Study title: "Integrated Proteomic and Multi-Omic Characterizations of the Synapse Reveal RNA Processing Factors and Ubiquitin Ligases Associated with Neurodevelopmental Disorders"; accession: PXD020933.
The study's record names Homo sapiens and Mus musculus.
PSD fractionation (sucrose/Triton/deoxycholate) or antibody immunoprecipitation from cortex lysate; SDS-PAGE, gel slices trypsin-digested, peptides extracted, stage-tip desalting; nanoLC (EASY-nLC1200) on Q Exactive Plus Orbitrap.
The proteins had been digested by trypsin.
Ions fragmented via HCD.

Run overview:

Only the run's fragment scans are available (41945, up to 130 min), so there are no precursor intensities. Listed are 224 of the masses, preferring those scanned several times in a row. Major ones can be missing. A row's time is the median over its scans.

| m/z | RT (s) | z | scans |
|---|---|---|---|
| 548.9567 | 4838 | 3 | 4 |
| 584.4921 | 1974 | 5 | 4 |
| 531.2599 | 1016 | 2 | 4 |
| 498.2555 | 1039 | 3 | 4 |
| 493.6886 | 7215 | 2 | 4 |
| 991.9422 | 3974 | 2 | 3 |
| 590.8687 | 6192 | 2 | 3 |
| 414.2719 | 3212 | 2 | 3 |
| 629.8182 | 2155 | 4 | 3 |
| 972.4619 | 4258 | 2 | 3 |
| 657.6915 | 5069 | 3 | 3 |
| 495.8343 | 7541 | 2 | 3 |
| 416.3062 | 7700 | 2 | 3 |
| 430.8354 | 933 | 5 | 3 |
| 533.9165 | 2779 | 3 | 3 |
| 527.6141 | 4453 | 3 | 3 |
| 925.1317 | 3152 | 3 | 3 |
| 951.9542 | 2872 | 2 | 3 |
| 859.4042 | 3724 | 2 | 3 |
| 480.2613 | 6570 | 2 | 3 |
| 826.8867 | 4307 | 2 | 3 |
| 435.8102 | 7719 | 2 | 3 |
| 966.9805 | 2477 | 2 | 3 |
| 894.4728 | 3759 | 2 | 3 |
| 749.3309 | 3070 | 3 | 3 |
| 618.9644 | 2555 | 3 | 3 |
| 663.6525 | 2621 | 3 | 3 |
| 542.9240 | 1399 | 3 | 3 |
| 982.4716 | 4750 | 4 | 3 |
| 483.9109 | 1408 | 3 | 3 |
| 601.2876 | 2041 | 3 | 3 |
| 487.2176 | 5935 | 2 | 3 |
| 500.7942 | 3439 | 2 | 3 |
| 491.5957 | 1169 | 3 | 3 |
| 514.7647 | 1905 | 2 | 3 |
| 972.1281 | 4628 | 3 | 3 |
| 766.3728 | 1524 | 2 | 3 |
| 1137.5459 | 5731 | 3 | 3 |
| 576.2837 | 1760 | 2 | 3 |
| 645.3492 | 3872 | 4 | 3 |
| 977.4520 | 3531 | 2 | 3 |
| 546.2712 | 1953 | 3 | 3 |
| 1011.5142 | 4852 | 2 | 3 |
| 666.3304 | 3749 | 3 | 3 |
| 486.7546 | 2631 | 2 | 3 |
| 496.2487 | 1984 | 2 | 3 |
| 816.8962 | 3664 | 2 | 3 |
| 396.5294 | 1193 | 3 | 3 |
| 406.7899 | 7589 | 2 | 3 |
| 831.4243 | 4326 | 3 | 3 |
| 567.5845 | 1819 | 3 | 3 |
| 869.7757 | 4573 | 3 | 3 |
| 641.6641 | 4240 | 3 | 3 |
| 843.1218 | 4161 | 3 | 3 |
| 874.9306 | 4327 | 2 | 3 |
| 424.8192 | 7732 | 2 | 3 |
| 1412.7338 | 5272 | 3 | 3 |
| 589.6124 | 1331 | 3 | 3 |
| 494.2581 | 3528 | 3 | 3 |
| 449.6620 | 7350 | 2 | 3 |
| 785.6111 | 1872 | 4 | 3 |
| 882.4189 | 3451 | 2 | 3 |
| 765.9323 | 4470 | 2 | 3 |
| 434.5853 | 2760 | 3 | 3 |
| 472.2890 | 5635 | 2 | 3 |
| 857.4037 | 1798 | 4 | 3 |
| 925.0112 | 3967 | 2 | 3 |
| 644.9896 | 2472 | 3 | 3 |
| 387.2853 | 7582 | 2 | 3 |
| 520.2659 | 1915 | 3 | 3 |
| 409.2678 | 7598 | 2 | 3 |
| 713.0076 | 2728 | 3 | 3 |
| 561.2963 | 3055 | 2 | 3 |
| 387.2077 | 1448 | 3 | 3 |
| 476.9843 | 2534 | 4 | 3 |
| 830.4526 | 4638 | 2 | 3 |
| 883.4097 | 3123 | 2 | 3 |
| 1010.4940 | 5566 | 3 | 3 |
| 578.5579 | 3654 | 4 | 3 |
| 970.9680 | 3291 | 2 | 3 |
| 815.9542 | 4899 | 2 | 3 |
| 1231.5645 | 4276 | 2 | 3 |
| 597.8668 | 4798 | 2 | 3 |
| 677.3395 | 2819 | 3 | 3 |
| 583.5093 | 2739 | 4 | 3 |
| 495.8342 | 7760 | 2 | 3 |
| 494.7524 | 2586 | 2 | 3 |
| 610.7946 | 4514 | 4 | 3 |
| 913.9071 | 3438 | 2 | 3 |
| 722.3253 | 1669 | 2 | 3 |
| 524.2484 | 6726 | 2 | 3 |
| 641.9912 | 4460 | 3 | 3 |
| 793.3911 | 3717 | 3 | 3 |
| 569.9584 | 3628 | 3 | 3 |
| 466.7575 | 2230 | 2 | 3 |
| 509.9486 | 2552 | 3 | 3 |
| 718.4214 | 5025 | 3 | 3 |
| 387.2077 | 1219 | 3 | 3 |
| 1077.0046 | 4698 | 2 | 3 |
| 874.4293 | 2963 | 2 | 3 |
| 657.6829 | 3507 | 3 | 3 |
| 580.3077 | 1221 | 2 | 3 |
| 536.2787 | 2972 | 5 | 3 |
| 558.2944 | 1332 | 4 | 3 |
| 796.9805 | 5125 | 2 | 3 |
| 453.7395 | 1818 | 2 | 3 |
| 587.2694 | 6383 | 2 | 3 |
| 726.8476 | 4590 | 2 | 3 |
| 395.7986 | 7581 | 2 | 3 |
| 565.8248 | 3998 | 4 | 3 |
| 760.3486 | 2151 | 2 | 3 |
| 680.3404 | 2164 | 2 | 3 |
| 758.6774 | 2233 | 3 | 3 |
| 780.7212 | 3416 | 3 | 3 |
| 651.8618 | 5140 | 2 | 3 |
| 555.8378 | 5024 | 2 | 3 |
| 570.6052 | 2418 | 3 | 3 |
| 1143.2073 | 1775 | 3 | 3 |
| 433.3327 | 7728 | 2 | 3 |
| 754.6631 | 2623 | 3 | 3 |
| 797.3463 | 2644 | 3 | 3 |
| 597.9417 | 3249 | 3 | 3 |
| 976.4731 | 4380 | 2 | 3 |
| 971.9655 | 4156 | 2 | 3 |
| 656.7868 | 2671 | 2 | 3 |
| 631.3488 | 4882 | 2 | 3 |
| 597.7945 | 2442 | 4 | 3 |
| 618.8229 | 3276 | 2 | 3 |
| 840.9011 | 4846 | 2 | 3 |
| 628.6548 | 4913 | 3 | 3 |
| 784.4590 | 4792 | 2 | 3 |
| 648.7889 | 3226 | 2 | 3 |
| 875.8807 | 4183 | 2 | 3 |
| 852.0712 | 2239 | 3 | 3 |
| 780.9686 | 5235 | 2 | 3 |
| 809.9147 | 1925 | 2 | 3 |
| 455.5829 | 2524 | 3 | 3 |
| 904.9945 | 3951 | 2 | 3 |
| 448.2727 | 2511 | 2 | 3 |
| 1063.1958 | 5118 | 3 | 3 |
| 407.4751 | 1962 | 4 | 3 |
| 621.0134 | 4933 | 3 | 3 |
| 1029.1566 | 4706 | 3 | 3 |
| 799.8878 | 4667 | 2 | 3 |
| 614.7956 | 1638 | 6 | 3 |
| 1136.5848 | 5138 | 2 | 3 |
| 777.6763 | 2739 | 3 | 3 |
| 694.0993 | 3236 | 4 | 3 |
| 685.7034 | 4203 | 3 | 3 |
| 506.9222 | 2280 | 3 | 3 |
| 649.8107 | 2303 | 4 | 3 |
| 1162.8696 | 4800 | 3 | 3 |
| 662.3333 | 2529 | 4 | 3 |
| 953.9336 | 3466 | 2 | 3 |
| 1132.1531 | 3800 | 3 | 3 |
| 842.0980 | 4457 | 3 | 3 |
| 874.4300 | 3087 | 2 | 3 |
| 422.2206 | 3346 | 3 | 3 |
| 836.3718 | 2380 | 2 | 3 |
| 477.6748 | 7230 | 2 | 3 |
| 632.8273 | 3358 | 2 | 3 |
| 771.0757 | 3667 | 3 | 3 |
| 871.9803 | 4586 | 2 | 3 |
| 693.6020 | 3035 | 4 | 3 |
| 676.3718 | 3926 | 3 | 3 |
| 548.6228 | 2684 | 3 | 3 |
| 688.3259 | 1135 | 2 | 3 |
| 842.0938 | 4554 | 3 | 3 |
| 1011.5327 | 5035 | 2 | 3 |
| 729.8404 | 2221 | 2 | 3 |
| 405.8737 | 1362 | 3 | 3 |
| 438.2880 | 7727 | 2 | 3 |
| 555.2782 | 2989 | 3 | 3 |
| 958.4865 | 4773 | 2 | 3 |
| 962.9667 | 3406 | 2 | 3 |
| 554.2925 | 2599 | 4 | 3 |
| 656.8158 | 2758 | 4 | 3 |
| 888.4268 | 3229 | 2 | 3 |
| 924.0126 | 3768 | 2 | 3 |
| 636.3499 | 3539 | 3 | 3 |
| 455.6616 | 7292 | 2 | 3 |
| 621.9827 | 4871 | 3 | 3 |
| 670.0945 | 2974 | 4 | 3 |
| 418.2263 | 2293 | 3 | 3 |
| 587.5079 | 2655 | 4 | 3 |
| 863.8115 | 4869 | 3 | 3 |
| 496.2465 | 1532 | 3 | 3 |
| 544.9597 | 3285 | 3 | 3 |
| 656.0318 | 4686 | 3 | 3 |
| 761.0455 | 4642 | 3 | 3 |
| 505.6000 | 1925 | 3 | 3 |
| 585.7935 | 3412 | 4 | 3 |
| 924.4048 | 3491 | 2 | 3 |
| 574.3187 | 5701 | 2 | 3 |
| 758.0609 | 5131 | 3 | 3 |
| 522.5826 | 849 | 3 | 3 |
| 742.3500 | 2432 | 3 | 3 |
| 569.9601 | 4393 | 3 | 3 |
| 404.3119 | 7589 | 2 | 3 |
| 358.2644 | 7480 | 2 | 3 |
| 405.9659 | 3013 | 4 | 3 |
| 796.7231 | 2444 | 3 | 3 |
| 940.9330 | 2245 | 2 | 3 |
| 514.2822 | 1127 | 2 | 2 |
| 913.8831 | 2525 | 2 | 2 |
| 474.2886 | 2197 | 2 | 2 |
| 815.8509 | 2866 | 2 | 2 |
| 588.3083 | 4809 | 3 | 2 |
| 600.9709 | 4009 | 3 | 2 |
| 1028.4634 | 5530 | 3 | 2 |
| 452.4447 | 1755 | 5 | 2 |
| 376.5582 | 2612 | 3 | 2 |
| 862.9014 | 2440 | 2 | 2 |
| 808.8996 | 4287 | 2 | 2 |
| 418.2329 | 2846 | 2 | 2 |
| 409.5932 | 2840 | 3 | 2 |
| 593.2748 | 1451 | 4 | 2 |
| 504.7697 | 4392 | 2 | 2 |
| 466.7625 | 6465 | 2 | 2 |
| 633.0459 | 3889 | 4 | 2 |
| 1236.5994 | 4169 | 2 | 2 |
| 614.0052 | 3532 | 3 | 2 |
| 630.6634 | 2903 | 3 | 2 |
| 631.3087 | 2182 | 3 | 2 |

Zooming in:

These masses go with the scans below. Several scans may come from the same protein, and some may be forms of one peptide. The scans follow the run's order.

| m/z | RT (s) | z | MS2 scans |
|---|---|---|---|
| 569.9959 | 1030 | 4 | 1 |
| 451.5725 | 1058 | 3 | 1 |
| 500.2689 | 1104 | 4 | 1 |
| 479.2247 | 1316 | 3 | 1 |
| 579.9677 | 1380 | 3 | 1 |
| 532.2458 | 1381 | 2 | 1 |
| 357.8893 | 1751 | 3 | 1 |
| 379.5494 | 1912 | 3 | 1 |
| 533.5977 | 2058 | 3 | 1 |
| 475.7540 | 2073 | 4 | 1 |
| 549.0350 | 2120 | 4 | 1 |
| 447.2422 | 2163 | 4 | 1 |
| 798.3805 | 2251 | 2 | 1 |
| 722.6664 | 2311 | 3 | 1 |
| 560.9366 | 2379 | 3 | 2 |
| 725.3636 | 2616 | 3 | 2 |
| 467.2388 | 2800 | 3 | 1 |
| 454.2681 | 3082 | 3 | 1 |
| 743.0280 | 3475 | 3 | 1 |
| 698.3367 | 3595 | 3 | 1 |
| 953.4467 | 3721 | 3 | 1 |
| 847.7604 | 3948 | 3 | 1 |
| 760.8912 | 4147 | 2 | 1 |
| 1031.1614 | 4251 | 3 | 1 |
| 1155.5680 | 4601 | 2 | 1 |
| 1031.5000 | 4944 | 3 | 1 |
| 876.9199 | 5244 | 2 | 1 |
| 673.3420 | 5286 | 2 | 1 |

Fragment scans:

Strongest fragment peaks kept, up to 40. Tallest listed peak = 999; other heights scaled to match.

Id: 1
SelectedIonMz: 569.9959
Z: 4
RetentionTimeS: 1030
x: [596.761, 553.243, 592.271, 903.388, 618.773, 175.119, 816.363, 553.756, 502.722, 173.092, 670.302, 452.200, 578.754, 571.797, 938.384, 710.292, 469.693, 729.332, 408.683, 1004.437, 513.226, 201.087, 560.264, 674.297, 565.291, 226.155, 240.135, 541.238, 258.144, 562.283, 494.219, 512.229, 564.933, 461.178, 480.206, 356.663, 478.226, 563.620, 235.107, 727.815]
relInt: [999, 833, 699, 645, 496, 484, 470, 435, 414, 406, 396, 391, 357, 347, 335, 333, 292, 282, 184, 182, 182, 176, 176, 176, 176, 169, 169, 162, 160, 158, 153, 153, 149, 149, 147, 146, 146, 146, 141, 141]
Peak labels: 175.12 is y1 +R; 478.23 is y4 +SSE; 592.27 is y5 +N; 729.33 is y6 +H; 816.36 is y7 +S; 408.68 is y7^2+; 903.39 is y8 +S; 452.20 is y8^2+; 1004.44 is y9 +T; 502.72 is y9^2+; 553.24 is y10^2+ +T; 596.76 is y11^2+ +S; 670.30 is y12^2+ +F; 727.82 is y13^2+ +D; 480.21 is b4; 938.38 is b8; 469.69 is b8^2+; 494.22 is y9-17^2+; 461.18 is b8-17^2+; 235.11 is internal FS
Proposed peptides:
* MPHNQSQDFSTTSSHNSSER (very high)
Protein: Roundabout guidance receptor 2 (Robo2, A0AAQ4VMV1, Mus musculus)

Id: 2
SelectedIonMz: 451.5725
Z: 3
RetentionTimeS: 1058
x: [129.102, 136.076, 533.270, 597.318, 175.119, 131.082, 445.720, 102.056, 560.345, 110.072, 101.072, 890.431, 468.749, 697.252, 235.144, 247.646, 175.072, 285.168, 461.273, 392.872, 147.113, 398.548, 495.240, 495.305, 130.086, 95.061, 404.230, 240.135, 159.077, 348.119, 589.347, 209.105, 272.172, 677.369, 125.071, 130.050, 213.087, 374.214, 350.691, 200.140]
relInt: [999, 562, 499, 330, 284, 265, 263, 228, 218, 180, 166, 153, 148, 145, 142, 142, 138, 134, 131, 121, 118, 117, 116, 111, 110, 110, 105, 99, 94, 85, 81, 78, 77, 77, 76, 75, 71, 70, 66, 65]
Peak labels: 175.12 is y1 +R; 247.65 is y3^2+ +YR; 404.23 is y6^2+ +IAE; 468.75 is y7^2+ +E; 533.27 is y8^2+ +E; 597.32 is y9^2+ +K; 398.55 is y9^3+; 159.08 is b2 +SA; 131.08 is a2; 102.06 is imm. E; 136.08 is imm. Y
Proposed peptides:
* SAKEEIAEYRR with an M+1 precursor (high)
Protein: Neurofilament medium polypeptide (NEFM, P07197)

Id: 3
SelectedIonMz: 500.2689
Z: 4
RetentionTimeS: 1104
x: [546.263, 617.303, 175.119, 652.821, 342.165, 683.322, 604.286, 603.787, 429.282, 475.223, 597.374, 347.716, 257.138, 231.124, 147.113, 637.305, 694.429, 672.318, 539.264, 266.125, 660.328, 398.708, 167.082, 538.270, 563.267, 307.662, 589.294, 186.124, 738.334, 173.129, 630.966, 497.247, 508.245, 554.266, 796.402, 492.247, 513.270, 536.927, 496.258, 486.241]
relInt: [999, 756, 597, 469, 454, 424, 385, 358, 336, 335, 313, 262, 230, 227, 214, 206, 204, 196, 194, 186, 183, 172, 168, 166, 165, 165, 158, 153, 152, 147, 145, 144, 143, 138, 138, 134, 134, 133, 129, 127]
Peak labels: 147.11 is y1 +K; 429.28 is y4 +PGK; 597.37 is y6 +PA; 694.43 is y7 +P; 347.72 is y7^2+; 617.30 is b13^2+; 652.82 is b14^2+ +A
Proposed peptides:
* ASLEAHRDAPGAGAPPAPGKK (high)
Protein: Serine/threonine-protein phosphatase 6 regulatory subunit 2 (PPP6R2, O75170)
Probably co-isolated: HQKHQAFEAELHANADR/4 at m/z 501.24, with 175.12 is y1; 266.13 is b2; 475.22 is y4; 546.26 is y5; 683.32 is y6; 796.40 is y7

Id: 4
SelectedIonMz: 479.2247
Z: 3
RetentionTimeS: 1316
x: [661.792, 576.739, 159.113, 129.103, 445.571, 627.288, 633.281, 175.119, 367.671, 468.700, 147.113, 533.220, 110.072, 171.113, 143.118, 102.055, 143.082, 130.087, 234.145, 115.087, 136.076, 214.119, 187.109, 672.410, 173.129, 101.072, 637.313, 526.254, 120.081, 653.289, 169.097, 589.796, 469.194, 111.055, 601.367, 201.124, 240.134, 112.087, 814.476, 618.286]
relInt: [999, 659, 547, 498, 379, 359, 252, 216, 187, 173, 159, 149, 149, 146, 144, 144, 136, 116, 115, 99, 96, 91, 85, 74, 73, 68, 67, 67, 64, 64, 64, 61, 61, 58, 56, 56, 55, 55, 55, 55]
Peak labels: 175.12 is y1 +R; 367.67 is y5^2+; 468.70 is y7^2+ +SD; 533.22 is y8^2+ +E; 576.74 is y9^2+ +S; 633.28 is y10^2+ +L; 661.79 is y11^2+ +G; 171.11 is b2 +LG; 143.12 is a2; 173.13 is internal LS-28; 201.12 is internal LS; 102.06 is imm. E; 112.09 is imm. R-17
Proposed peptides:
* LGLSESDENC(+57.02)RR (very high)
Protein: Ubiquitin carboxyl-terminal hydrolase 24 (USP24, Q9UPU5)

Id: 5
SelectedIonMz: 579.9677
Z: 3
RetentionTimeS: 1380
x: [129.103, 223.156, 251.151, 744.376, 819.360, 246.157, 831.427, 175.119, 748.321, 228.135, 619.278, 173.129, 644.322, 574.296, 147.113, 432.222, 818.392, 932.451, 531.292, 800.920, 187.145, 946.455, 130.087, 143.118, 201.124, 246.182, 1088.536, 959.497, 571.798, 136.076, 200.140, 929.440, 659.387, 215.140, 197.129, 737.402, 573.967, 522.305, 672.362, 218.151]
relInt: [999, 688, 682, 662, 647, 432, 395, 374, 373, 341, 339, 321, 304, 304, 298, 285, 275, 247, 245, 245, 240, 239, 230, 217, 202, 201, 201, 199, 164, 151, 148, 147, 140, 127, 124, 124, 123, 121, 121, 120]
Peak labels: 175.12 is y1 +R; 246.16 is y2 +A; 432.22 is y4 +GE; 531.29 is y5 +V; 659.39 is y6 +K; 831.43 is y8 +GD; 959.50 is y9 +Q; 1088.54 is y10 +E; 644.32 is y12^2+ +AQ; 744.38 is y14^2+ +SI; 800.92 is y15^2+ +L; 251.15 is b2 +HL; 522.31 is b5 +SIA; 223.16 is a2; 573.97 is prec-18^3+; 574.30 is prec-17^3+; 173.13 is internal LS-28; 201.12 is internal LS
Proposed peptides:
* HLSIAQEQGDKVGEAR (very high)
Protein: G-protein-signaling modulator 1 (GPSM1, Q86YR5)

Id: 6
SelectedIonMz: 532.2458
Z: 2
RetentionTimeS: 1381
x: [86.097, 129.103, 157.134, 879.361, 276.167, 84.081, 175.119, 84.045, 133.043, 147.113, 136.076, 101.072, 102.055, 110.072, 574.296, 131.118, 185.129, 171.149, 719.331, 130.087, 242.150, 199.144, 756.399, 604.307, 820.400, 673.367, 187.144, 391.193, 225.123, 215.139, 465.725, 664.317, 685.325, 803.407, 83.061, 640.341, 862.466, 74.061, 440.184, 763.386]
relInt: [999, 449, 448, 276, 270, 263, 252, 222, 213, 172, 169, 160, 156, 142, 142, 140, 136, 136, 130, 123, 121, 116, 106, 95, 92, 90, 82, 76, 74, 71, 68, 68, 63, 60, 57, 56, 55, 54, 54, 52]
Peak labels: 175.12 is y1 +R; 276.17 is y2 +T; 391.19 is y3 +D; 604.31 is y5 +NV; 719.33 is y6 +D; 879.36 is y7 +C(+57.02); 440.18 is y7^2+; 185.13 is b2 +AL; 157.13 is a2; 74.06 is imm. T; 86.10 is imm. L/I; 133.04 is imm. C(cam)
Proposed peptides:
* ALC(+57.02)DNVDTR (very high)
Protein: Cysteine--tRNA ligase, cytoplasmic (CARS1, P49589)

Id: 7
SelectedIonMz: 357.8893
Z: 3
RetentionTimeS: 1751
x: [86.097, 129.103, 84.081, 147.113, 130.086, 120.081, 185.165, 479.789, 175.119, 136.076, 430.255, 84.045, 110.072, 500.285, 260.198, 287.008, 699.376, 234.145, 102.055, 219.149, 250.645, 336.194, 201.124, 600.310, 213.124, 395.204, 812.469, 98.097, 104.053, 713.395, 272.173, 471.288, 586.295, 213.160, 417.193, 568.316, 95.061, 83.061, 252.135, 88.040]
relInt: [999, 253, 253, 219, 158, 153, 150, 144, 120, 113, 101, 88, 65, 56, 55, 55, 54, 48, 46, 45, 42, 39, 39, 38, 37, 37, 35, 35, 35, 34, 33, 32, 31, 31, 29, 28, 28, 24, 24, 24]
Peak labels: 147.11 is y1 +K; 260.20 is y2 +L; 430.26 is y7^2+; 479.79 is y8^2+ +V; 213.16 is b2 +LV; 699.38 is b6; 812.47 is b7 +L; 129.10 is y1-18; 130.09 is y1-17; 185.17 is a2; 84.08 is imm. K-17; 86.10 is imm. L/I; 88.04 is imm. D
Proposed peptides:
* LVDRNTLLK (very high)
Protein: Cysteine--tRNA ligase, cytoplasmic (CARS1, P49589)

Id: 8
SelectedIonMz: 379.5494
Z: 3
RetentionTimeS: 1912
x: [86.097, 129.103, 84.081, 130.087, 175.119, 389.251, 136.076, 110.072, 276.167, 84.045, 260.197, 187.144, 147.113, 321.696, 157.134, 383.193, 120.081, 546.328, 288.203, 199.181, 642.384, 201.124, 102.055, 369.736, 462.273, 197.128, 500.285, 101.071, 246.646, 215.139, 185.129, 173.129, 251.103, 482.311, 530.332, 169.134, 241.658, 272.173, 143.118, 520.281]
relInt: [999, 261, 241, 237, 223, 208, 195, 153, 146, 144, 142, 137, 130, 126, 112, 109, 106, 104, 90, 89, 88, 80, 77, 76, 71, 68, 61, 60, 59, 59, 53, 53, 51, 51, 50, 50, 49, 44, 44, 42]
Peak labels: 175.12 is y1 +R; 276.17 is y2 +T; 389.25 is y3 +L; 520.28 is b5; 86.10 is imm. L/I; 136.08 is imm. Y
Proposed peptides:
* SGLYVIDLTR (high)
Protein: SUMO-interacting motif-containing protein 1 (SIMC1, Q8NDZ2)

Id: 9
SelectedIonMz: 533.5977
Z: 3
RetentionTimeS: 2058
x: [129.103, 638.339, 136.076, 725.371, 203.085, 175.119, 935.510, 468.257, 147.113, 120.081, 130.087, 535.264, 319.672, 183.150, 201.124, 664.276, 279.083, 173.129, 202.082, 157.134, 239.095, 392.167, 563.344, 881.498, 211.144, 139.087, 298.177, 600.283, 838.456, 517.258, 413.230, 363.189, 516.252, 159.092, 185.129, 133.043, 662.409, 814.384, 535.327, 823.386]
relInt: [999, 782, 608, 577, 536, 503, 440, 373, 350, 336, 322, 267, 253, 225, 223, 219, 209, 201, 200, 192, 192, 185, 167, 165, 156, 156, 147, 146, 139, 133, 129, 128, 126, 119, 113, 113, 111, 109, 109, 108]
Peak labels: 175.12 is y1 +R; 413.23 is y3 +TH; 638.34 is y5 +PQ; 319.67 is y5^2+; 725.37 is y6 +S; 363.19 is y6^2+; 838.46 is y7 +L; 935.51 is y8 +P; 468.26 is y8^2+; 279.08 is b2 +M(+15.99)M; 392.17 is b3 +L; 664.28 is b7; 600.28 is b7-64; 202.08 is internal SGG; 298.18 is internal PLS
Proposed peptides:
* M(+15.99)MLSGGAPLSPQTHR (moderate)
* MM(+15.99)LSGGAPLSPQTHR (very low)
Same sequence; the site is what is uncertain.
Protein: Long-chain-fatty-acid--CoA ligase 4 (ACSL4, O60488)

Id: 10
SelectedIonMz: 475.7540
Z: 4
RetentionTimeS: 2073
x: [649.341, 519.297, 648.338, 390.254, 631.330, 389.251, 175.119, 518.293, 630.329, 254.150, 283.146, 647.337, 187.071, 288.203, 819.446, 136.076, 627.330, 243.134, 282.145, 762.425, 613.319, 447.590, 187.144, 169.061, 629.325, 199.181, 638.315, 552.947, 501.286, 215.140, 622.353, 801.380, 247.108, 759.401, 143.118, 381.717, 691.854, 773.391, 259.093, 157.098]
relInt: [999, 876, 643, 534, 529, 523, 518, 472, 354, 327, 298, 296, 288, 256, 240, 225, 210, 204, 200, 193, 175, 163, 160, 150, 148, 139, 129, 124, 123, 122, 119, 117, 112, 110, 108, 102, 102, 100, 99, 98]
Peak labels: 175.12 is y1 +R; 288.20 is y2 +L; 519.30 is y8^2+; 627.33 is y10^2+ +SE; 691.85 is y11^2+ +E; 773.39 is y12^2+ +Y; 518.29 is b4; 647.34 is b5 +E; 629.33 is b5-18; 199.18 is a2; 136.08 is imm. Y
Proposed peptides:
* ILQYESEQQHKDLLR (high)
Protein: Sorbin and SH3 domain-containing protein 2 (SORBS2, O94875)

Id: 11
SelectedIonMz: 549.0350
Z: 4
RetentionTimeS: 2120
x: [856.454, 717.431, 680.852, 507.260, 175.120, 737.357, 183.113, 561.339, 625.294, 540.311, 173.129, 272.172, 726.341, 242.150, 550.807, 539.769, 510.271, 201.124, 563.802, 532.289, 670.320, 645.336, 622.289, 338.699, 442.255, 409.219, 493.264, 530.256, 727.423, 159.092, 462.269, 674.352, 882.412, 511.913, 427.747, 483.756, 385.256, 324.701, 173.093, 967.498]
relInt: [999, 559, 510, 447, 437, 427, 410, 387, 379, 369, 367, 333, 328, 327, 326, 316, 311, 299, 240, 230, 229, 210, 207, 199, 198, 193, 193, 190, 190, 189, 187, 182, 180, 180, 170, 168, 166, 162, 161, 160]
Peak labels: 175.12 is y1 +R; 462.27 is y4 +LSS; 561.34 is y5 +V; 717.43 is y7 +GV; 427.75 is y8^2+ +H; 674.35 is y18^3+; 173.09 is b2 +TA; 338.70 is b6^2+; 539.77 is b10^2+; 670.32 is b12^2+ +FN; 511.91 is b14^3+ +HG
Proposed peptides:
* TALRPHATDDFNHGVVLSSR (high)
Protein: Neuralized-like protein 4 (NEURL4, Q96JN8)

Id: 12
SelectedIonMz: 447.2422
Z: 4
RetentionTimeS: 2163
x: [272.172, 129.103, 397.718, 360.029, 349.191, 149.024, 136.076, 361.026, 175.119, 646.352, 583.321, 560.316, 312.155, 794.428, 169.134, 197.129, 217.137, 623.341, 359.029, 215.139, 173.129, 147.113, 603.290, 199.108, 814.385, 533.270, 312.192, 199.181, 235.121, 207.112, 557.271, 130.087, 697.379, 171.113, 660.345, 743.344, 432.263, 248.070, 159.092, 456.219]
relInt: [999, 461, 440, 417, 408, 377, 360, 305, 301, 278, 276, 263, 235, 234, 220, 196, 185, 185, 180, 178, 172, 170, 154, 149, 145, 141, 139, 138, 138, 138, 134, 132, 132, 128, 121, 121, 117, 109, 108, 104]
Peak labels: 175.12 is y1 +R; 560.32 is y5; 697.38 is y6 +H; 349.19 is y6^2+; 794.43 is y7 +P; 397.72 is y7^2+; 603.29 is b5; 136.08 is imm. Y
Proposed peptides:
* NKVTC(+57.02)LLYPHQVSAR (high)
Protein: WD repeat-containing protein 7 (WDR7, Q9Y4E6)

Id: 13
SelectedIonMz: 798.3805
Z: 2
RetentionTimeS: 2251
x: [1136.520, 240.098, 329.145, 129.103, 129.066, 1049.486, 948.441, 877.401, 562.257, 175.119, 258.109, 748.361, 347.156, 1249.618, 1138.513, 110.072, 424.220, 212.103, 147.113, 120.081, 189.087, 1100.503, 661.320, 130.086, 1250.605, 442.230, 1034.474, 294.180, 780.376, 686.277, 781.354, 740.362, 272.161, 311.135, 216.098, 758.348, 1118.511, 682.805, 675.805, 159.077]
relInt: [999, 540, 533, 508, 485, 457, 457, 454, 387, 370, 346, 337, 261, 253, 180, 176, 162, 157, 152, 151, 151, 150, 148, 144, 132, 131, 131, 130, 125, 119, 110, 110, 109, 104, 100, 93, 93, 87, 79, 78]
Peak labels: 175.12 is y1 +R; 562.26 is y5; 748.36 is y7 +SV; 877.40 is y8 +E; 948.44 is y9 +A; 1049.49 is y10 +T; 1136.52 is y11 +S; 189.09 is b2 +ST; 347.16 is b4 +SA; 1118.51 is y11-18; 258.11 is b3-18; 329.15 is b4-18; 442.23 is b5-18; 159.08 is internal SA; 216.10 is internal QS; 272.16 is internal SAL
Proposed peptides:
* STSALSTAESVGQSDR (very high)
Protein: Isoform 2 of CLIP-associating protein 1 (Clasp1, Q80TV8-2, Mus musculus)

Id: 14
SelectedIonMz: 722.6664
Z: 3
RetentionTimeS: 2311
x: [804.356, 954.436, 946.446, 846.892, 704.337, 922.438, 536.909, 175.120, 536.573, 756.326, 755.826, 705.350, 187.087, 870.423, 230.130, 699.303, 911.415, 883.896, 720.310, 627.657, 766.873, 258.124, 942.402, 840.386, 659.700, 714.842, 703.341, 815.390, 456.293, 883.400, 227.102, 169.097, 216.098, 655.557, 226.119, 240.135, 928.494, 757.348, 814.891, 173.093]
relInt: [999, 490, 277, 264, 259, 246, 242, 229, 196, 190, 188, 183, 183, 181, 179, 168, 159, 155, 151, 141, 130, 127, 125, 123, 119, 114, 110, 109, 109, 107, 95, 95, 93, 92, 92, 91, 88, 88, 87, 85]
Peak labels: 175.12 is y1 +R; 766.87 is y13^2+; 846.89 is y14^2+ +C(+57.02); 954.44 is y16^2+ +SQ; 258.12 is b2 +AW; 714.84 is y12-17^2+; 814.89 is y14-64^2+; 922.44 is y16-64^2+; 230.13 is a2; 815.39 is y14-64^2+ isotope
Proposed peptides:
* AWSQC(+57.02)STEEVPRDM(+15.99)VPTR with an M+1 precursor (low)
Protein: Sorbin and SH3 domain-containing protein 2 (SORBS2, O94875), if the peptide is right

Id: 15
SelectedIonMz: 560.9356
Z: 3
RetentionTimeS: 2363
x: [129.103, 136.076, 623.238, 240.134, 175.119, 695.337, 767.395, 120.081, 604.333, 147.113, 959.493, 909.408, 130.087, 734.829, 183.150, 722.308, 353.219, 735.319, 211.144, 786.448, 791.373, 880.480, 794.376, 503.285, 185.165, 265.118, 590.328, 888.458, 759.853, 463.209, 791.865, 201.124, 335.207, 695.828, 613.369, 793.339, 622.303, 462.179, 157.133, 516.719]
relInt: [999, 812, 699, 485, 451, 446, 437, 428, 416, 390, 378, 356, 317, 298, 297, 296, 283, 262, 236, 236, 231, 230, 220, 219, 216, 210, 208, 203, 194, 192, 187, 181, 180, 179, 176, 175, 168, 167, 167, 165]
Peak labels: 175.12 is y1 +R; 463.21 is y3 +C(+57.02)Q; 623.24 is y4 +C(+57.02); 722.31 is y5 +V; 793.34 is y6 +A; 734.83 is y12^2+; 791.37 is y13^2+ +L; 888.46 is b8; 959.49 is b9 +A; 185.17 is a2; 120.08 is imm. F
Proposed peptides:
* VLGRFDEAAVC(+57.02)C(+57.02)QR (very high)
Protein: G-protein-signaling modulator 1 (GPSM1, Q86YR5)

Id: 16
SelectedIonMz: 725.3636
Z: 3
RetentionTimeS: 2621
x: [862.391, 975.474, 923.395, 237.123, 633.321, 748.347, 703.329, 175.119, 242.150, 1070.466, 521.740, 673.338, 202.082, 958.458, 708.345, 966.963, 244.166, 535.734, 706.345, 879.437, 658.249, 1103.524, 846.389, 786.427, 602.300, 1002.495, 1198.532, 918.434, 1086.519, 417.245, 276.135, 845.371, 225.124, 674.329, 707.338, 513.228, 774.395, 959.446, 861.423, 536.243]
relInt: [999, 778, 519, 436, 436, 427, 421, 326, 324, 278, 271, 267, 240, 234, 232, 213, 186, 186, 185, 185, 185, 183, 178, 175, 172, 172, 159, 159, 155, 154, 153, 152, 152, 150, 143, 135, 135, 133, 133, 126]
Peak labels: 244.17 is y2 +PK; 602.30 is y5 +C(+57.02)PT; 673.34 is y6 +A; 1002.50 is y9 +SEL; 966.96 is y18^2+; 242.15 is b2 +LQ; 786.43 is b7; 958.46 is y18-17^2+; 225.12 is b2-17
Proposed peptides:
* LQELSSKADEASELAC(+57.02)PTPK (high)
Protein: Fatty acid synthase (FASN, P49327)

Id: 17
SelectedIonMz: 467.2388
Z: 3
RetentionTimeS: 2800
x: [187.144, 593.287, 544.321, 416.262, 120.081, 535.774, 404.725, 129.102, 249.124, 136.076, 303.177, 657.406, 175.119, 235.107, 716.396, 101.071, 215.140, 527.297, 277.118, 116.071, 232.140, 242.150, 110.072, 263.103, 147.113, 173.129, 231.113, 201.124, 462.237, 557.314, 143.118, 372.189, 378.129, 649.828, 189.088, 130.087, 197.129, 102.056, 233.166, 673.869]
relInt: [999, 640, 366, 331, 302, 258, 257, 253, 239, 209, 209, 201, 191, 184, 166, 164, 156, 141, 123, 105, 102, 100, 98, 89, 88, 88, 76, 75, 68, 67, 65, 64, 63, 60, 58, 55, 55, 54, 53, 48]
Peak labels: 175.12 is y1 +R; 404.73 is y7^2+; 462.24 is y8^2+ +D; 535.77 is y9^2+ +F; 593.29 is y10^2+ +D; 649.83 is y11^2+ +I; 215.14 is b2 +TI; 557.31 is y5-17; 197.13 is b2-18; 187.14 is a2; 235.11 is internal AY; 263.10 is internal DF; 378.13 is internal DFD; 120.08 is imm. F; 136.08 is imm. Y
Proposed peptides:
* TIDFDAYSVGRR (very high)
Protein: Isoform LCRMP-1 of Dihydropyrimidinase-related protein 1 (CRMP1, Q14194-2) (or a close relative)

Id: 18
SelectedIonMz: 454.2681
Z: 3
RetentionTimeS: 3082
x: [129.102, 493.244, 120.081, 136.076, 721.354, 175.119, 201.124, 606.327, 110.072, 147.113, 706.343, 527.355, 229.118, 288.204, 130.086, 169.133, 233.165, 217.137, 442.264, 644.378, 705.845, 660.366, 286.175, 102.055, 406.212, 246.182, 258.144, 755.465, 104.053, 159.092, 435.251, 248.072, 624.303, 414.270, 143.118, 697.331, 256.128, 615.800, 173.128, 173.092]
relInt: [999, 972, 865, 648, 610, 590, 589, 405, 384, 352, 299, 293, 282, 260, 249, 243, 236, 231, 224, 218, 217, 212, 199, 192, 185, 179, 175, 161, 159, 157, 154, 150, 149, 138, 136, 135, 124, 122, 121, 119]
Peak labels: 147.11 is y1 +K; 246.18 is y2 +V; 406.21 is y3 +C(+57.02); 493.24 is y4 +S; 606.33 is y5 +I; 721.35 is y6 +D; 414.27 is b4; 527.36 is b5 +L; 755.47 is b7 +LD; 129.10 is y1-18; 130.09 is y1-17; 286.18 is internal TAL
Proposed peptides:
* LKTALLDISC(+57.02)VK (very high)
Protein: Long-chain-fatty-acid--CoA ligase 4 (ACSL4, O60488)

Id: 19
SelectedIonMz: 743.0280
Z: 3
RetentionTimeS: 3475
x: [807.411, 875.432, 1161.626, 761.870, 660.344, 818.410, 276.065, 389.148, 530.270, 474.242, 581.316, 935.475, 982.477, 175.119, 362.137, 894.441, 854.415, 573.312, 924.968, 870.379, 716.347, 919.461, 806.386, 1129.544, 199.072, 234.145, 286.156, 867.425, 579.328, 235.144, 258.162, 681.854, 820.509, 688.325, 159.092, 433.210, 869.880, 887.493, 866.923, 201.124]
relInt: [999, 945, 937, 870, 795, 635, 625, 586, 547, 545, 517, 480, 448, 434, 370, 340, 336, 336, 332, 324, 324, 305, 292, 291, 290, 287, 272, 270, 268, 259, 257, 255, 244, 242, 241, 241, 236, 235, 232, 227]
Peak labels: 175.12 is y1 +R; 474.24 is y4 +GNQ; 573.31 is y5 +V; 660.34 is y6 +S; 807.41 is y7 +F; 935.48 is y8 +Q; 854.42 is b8; 982.48 is b9 +Q; 1129.54 is b10 +F
Proposed peptides:
* LAC(+57.02)THTGIQFYQFSVGNQR (very high)
Protein: WD repeat-containing protein 7 (WDR7, Q9Y4E6)

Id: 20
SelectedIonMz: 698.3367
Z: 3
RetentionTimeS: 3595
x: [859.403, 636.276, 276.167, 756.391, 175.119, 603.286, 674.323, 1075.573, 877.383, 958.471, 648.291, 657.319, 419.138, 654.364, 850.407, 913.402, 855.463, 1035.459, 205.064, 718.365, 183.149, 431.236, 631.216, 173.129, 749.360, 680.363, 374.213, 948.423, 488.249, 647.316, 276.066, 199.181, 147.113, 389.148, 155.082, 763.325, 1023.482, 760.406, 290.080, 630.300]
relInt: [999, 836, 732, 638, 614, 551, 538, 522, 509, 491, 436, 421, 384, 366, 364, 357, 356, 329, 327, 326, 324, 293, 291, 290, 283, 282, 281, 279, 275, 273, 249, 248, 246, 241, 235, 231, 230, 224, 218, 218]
Peak labels: 175.12 is y1 +R; 431.24 is y4 +AGQ; 603.29 is y6 +GD; 674.32 is y7 +A; 859.40 is y9 +GQ; 958.47 is y10 +V; 647.32 is b6; 760.41 is b7 +L; 1035.46 is b9 +C(+57.02)D; 389.15 is internal LC(+57.02)D
Proposed peptides:
* QAGQYVLC(+57.02)DVVGQAGDAGQR with an M+1 precursor (high)
Protein: Ras-associating and dilute domain-containing protein (RADIL, Q96JH8)

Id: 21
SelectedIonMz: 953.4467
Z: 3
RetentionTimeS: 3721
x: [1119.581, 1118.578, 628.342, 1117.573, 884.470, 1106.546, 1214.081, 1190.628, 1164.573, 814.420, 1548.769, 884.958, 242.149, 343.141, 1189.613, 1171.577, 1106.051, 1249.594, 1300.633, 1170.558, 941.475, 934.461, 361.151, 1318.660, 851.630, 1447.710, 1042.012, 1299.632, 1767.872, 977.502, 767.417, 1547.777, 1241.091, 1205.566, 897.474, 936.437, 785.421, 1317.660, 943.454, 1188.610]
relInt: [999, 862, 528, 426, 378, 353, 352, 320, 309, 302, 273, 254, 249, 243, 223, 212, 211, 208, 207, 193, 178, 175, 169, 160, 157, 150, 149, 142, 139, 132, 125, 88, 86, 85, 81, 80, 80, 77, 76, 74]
Peak labels: 628.34 is y6; 814.42 is y7 +W; 1171.58 is y10 +EEV; 1299.63 is y11 +Q; 941.48 is y17^2+; 1170.56 is y21^2+; 1214.08 is y22^2+ +S; 1249.59 is y23^2+ +A; 361.15 is b3 +SSW; 1205.57 is y22-17^2+; 1241.09 is y23-17^2+; 343.14 is b3-18; 242.15 is internal ALG; 1300.63 is y11 isotope
Proposed peptides:
* SSWASEEEANPAATKQEEVWPALGDR (high)
Protein: Huntingtin (HTT, P42858)

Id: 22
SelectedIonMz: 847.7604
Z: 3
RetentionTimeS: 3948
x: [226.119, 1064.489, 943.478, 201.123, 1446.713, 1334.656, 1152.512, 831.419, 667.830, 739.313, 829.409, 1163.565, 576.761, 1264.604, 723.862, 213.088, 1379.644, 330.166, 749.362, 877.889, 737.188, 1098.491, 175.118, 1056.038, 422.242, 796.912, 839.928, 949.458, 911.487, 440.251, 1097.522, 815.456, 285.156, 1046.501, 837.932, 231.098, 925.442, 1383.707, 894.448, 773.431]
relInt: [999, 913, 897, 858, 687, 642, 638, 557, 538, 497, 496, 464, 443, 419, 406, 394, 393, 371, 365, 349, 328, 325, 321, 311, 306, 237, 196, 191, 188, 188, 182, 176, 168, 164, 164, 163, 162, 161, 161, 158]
Peak labels: 422.24 is y3 +FQK; 773.43 is y6 +THL; 1446.71 is y12; 723.86 is y12^2+; 943.48 is y17^2+; 1056.04 is y19^2+ +PQ; 201.12 is b2 +SL; 330.17 is b3 +E; 911.49 is y17-64^2+; 440.25 is internal PAASL
Proposed peptides:
* SLETPQPAASLPDNTM(+15.99)VTHLFQK (high)
Protein: Serine/threonine-protein phosphatase 6 regulatory subunit 2 (PPP6R2, O75170)

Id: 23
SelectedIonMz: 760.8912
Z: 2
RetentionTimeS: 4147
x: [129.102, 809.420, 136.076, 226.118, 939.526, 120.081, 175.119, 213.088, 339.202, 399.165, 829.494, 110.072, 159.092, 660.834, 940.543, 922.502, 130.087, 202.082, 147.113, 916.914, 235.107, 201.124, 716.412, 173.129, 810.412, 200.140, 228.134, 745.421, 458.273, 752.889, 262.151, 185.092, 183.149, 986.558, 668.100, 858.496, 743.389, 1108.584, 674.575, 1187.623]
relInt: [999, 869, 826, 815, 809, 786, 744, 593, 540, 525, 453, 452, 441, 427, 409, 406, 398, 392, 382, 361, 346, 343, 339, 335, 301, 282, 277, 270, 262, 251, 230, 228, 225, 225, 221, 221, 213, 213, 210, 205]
Peak labels: 175.12 is y1 +R; 809.42 is y7; 922.50 is y8 +I; 1108.58 is y9 +W; 660.83 is y11^2+ +PD; 201.12 is b2 +IS; 745.42 is y7-64; 173.13 is a2; 399.17 is internal PDW; 159.09 is imm. W
Proposed peptides:
* ISPDWISSM(+15.99)SIIR (high)
Protein: WD repeat-containing protein 7 (WDR7, Q9Y4E6)

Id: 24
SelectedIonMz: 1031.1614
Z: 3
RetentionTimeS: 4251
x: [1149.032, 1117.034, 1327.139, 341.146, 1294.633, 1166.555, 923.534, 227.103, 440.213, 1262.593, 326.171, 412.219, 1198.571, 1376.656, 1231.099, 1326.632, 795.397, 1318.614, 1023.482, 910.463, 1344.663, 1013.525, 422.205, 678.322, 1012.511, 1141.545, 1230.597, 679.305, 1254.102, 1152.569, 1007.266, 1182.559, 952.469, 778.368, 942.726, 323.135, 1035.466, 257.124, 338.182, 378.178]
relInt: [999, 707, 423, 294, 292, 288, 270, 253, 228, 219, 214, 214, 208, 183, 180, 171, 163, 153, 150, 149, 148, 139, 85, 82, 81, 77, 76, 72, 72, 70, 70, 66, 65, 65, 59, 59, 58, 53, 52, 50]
Peak labels: 1149.03 is y19^2+; 1198.57 is y20^2+ +V; 1262.59 is y21^2+ +Q; 1326.63 is y22^2+ +Q; 341.15 is b4; 440.21 is b5 +V; 795.40 is b8 +QQV; 1117.03 is y19-64^2+; 1230.60 is y21-64^2+; 1294.63 is y22-64^2+; 323.14 is b4-18; 422.21 is b5-18; 678.32 is b7-18; 679.31 is b7-17; 778.37 is b8-17; 412.22 is a5; 326.17 is internal PEV; 1231.10 is y21-64^2+ isotope; 1327.14 is y22^2+ isotope
Proposed peptides:
* GGPEVQQVPAGERPLW(+31.99)FIC(+57.02)SGM(+15.99)GTQWR (very low)
* GGPEVQQVPAGERPLWFIC(+57.02)SGM(+15.99)GTQW(+31.99)R (very low)
Same sequence; the site is what is uncertain.
Protein: Fatty acid synthase (FASN, P49327), if the peptide is right

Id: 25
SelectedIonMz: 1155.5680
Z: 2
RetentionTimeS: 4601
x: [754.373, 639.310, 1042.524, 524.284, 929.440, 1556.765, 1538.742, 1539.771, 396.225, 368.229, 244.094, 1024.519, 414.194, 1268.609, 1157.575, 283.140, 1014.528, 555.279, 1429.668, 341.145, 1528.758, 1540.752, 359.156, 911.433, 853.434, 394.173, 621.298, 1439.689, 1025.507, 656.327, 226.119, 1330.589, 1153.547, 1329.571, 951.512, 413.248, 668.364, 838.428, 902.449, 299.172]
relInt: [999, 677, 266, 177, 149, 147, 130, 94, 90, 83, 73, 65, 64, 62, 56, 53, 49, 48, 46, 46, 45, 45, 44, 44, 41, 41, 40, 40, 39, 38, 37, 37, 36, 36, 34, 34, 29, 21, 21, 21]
Peak labels: 359.16 is y3 +QDP; 754.37 is y8; 853.43 is y9 +V; 1268.61 is y14; 668.36 is b7; 929.44 is b9 +TC(+57.02); 1042.52 is b10 +L; 1556.77 is b16; 341.15 is y3-18; 639.31 is y7-18; 1153.55 is y13-18; 911.43 is b9-18; 1024.52 is b10-18; 1439.69 is b15-18; 1538.74 is b16-18; 1014.53 is a10; 1528.76 is a16; 226.12 is internal PGA; 244.09 is internal QD; 283.14 is internal PGAG; 299.17 is internal GLQ; 396.23 is internal PGAGL; 524.28 is internal PGAGLQ; 555.28 is internal PLTGGE
Proposed peptides:
* LPLTGGETC(+57.02)LPSGSSVPGAGLQDP (high)
Protein: Isoform 2 of Beta-adducin (ADD2, P35612-2) (or a close relative)

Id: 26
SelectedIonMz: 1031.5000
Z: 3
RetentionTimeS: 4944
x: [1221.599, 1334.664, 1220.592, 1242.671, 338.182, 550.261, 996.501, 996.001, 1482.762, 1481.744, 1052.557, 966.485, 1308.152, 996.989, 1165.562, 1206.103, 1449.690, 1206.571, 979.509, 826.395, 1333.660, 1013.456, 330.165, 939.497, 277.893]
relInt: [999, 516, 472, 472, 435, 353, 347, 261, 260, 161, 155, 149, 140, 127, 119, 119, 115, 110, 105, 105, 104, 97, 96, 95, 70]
Peak labels: 338.18 is y2 +YR; 550.26 is y4 +PD; 826.40 is y6 +YI; 939.50 is y7 +L; 996.00 is y17^2+; 1206.10 is y21^2+; 1308.15 is y23^2+ +GF; 330.17 is b3 +TDL; 1334.66 is y11-17; 1206.57 is b22-17^2+; 996.50 is y17^2+ isotope
Proposed peptides:
* TDLM(+15.99)GFGYSLPDQNKGNNALLYIPDYR with an M+1 precursor (high)
Protein: Roundabout guidance receptor 2 (Robo2, A0AAQ4VMV1, Mus musculus)

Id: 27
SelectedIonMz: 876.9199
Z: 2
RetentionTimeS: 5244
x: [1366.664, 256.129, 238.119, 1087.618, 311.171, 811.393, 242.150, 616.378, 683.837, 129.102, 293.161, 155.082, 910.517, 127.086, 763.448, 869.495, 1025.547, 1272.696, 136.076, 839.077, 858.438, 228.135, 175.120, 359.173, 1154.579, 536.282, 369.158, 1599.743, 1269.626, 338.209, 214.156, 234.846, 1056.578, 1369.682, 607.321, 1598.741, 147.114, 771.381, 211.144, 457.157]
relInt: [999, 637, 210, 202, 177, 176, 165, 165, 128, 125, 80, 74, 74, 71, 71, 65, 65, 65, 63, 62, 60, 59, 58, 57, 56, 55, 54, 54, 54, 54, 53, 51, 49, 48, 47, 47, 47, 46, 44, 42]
Peak labels: 175.12 is y1 +R; 616.38 is y5; 763.45 is y6 +F; 910.52 is y7 +F; 1025.55 is y8 +D; 1154.58 is y9 +E; 1366.66 is y11 +PD; 683.84 is y11^2+; 1598.74 is y13 +TM; 155.08 is b2 +GP; 256.13 is b3 +T; 238.12 is b3-18; 369.16 is b4-18; 127.09 is a2; 228.14 is a3; 214.16 is internal IQ-28; 242.15 is internal IQ; 457.16 is internal PDED; 1599.74 is y13 isotope
Proposed peptides:
* GPTMPDEDFFSLIQR (very high)
Protein: G-protein-signaling modulator 1 (GPSM1, Q86YR5)

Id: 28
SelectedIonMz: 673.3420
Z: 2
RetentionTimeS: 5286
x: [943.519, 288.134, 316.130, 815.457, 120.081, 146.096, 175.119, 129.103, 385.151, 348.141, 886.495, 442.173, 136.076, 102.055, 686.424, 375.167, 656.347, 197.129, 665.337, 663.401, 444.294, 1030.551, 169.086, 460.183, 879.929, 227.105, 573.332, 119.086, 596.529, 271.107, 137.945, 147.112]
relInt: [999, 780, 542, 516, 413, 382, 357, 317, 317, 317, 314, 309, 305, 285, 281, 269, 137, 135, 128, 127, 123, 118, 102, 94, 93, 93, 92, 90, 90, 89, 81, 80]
Peak labels: 175.12 is y1 +R; 886.50 is y8; 943.52 is y9 +G; 1030.55 is y10 +S; 316.13 is b3 +M(+15.99)AP; 460.18 is b5 +SG; 385.15 is b4-18; 442.17 is b5-18; 288.13 is a3
Proposed peptides:
* M(+15.99)APSGPGSSARRR (high)
Protein: Palmitoyltransferase ZDHHC2 (ZDHHC2, Q9UIJ5)

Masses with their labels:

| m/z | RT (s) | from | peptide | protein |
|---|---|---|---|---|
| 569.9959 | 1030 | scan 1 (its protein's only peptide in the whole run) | MPHNQSQDFSTTSSHNSSER | Robo2 (rests on one peptide) |
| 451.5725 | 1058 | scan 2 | SAKEEIAEYRR with an M+1 precursor | NEFM |
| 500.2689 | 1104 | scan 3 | ASLEAHRDAPGAGAPPAPGKK | PPP6R2 |
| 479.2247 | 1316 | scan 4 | LGLSESDENC(+57.02)RR | USP24 |
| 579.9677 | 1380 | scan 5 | HLSIAQEQGDKVGEAR | GPSM1 |
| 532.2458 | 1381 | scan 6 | ALC(+57.02)DNVDTR | CARS1 |
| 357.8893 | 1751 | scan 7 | LVDRNTLLK | CARS1 |
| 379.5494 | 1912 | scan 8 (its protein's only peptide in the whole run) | SGLYVIDLTR | SIMC1 (rests on one peptide) |
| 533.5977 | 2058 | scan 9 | M(+15.99)MLSGGAPLSPQTHR (site uncertain) | ACSL4 |
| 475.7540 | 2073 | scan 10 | ILQYESEQQHKDLLR | SORBS2 |
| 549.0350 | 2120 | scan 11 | TALRPHATDDFNHGVVLSSR | NEURL4 |
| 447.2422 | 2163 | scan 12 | NKVTC(+57.02)LLYPHQVSAR | WDR7 |
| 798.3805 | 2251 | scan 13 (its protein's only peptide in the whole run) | STSALSTAESVGQSDR | Clasp1 (rests on one peptide) |
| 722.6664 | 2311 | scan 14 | AWSQC(+57.02)STEEVPRDM(+15.99)VPTR with an M+1 precursor (uncertain) | SORBS2, if the peptide is right |
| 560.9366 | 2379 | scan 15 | VLGRFDEAAVC(+57.02)C(+57.02)QR | GPSM1 |
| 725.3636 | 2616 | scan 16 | LQELSSKADEASELAC(+57.02)PTPK | FASN |
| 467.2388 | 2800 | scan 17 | TIDFDAYSVGRR | CRMP1 (or a close relative) |
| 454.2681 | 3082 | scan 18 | LKTALLDISC(+57.02)VK | ACSL4 |
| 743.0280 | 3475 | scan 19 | LAC(+57.02)THTGIQFYQFSVGNQR | WDR7 |
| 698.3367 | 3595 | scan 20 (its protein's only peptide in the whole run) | QAGQYVLC(+57.02)DVVGQAGDAGQR with an M+1 precursor | RADIL (rests on one peptide) |
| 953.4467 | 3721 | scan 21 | SSWASEEEANPAATKQEEVWPALGDR | HTT |
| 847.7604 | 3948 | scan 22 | SLETPQPAASLPDNTM(+15.99)VTHLFQK | PPP6R2 |
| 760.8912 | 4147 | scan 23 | ISPDWISSM(+15.99)SIIR | WDR7 |
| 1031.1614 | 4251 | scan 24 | GGPEVQQVPAGERPLW(+31.99)FIC(+57.02)SGM(+15.99)GTQWR (only a guess) | FASN, if the peptide is right |
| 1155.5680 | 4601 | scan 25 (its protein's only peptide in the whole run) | LPLTGGETC(+57.02)LPSGSSVPGAGLQDP | ADD2 (or a close relative) (rests on one peptide) |
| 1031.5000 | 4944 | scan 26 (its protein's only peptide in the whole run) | TDLM(+15.99)GFGYSLPDQNKGNNALLYIPDYR with an M+1 precursor | Robo2 (rests on one peptide) |
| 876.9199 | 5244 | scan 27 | GPTMPDEDFFSLIQR | GPSM1 |
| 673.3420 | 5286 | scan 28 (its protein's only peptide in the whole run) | M(+15.99)APSGPGSSARRR | ZDHHC2 (rests on one peptide) |

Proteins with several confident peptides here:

- Scans 1 and 26: 2 peptides of Roundabout guidance receptor 2 (Robo2, A0AAQ4VMV1, Mus musculus). These scans cover residues 1055-1081 and 1090-1109 of its 1535 residues.
- Scans 3 and 22: 2 peptides of Serine/threonine-protein phosphatase 6 regulatory subunit 2 (PPP6R2, O75170). These scans cover residues 427-449 and 679-699 of its 966 residues.
- Scans 5, 15 and 27: 3 peptides of G-protein-signaling modulator 1 (GPSM1, Q86YR5). These scans cover residues 118-147 and 625-639 of its 675 residues.
- Scans 6 and 7: 2 peptides of Cysteine--tRNA ligase, cytoplasmic (CARS1, P49589). These scans cover residues 504-512 and 641-649 of its 748 residues.
- Scans 9 and 18: 2 peptides of Long-chain-fatty-acid--CoA ligase 4 (ACSL4, O60488). These scans cover residues 212-223 and 438-452 of its 711 residues.
- Scans 12, 19 and 23: 3 peptides of WD repeat-containing protein 7 (WDR7, Q9Y4E6). These scans cover residues 107-125, 156-168 and 465-479 of its 1490 residues.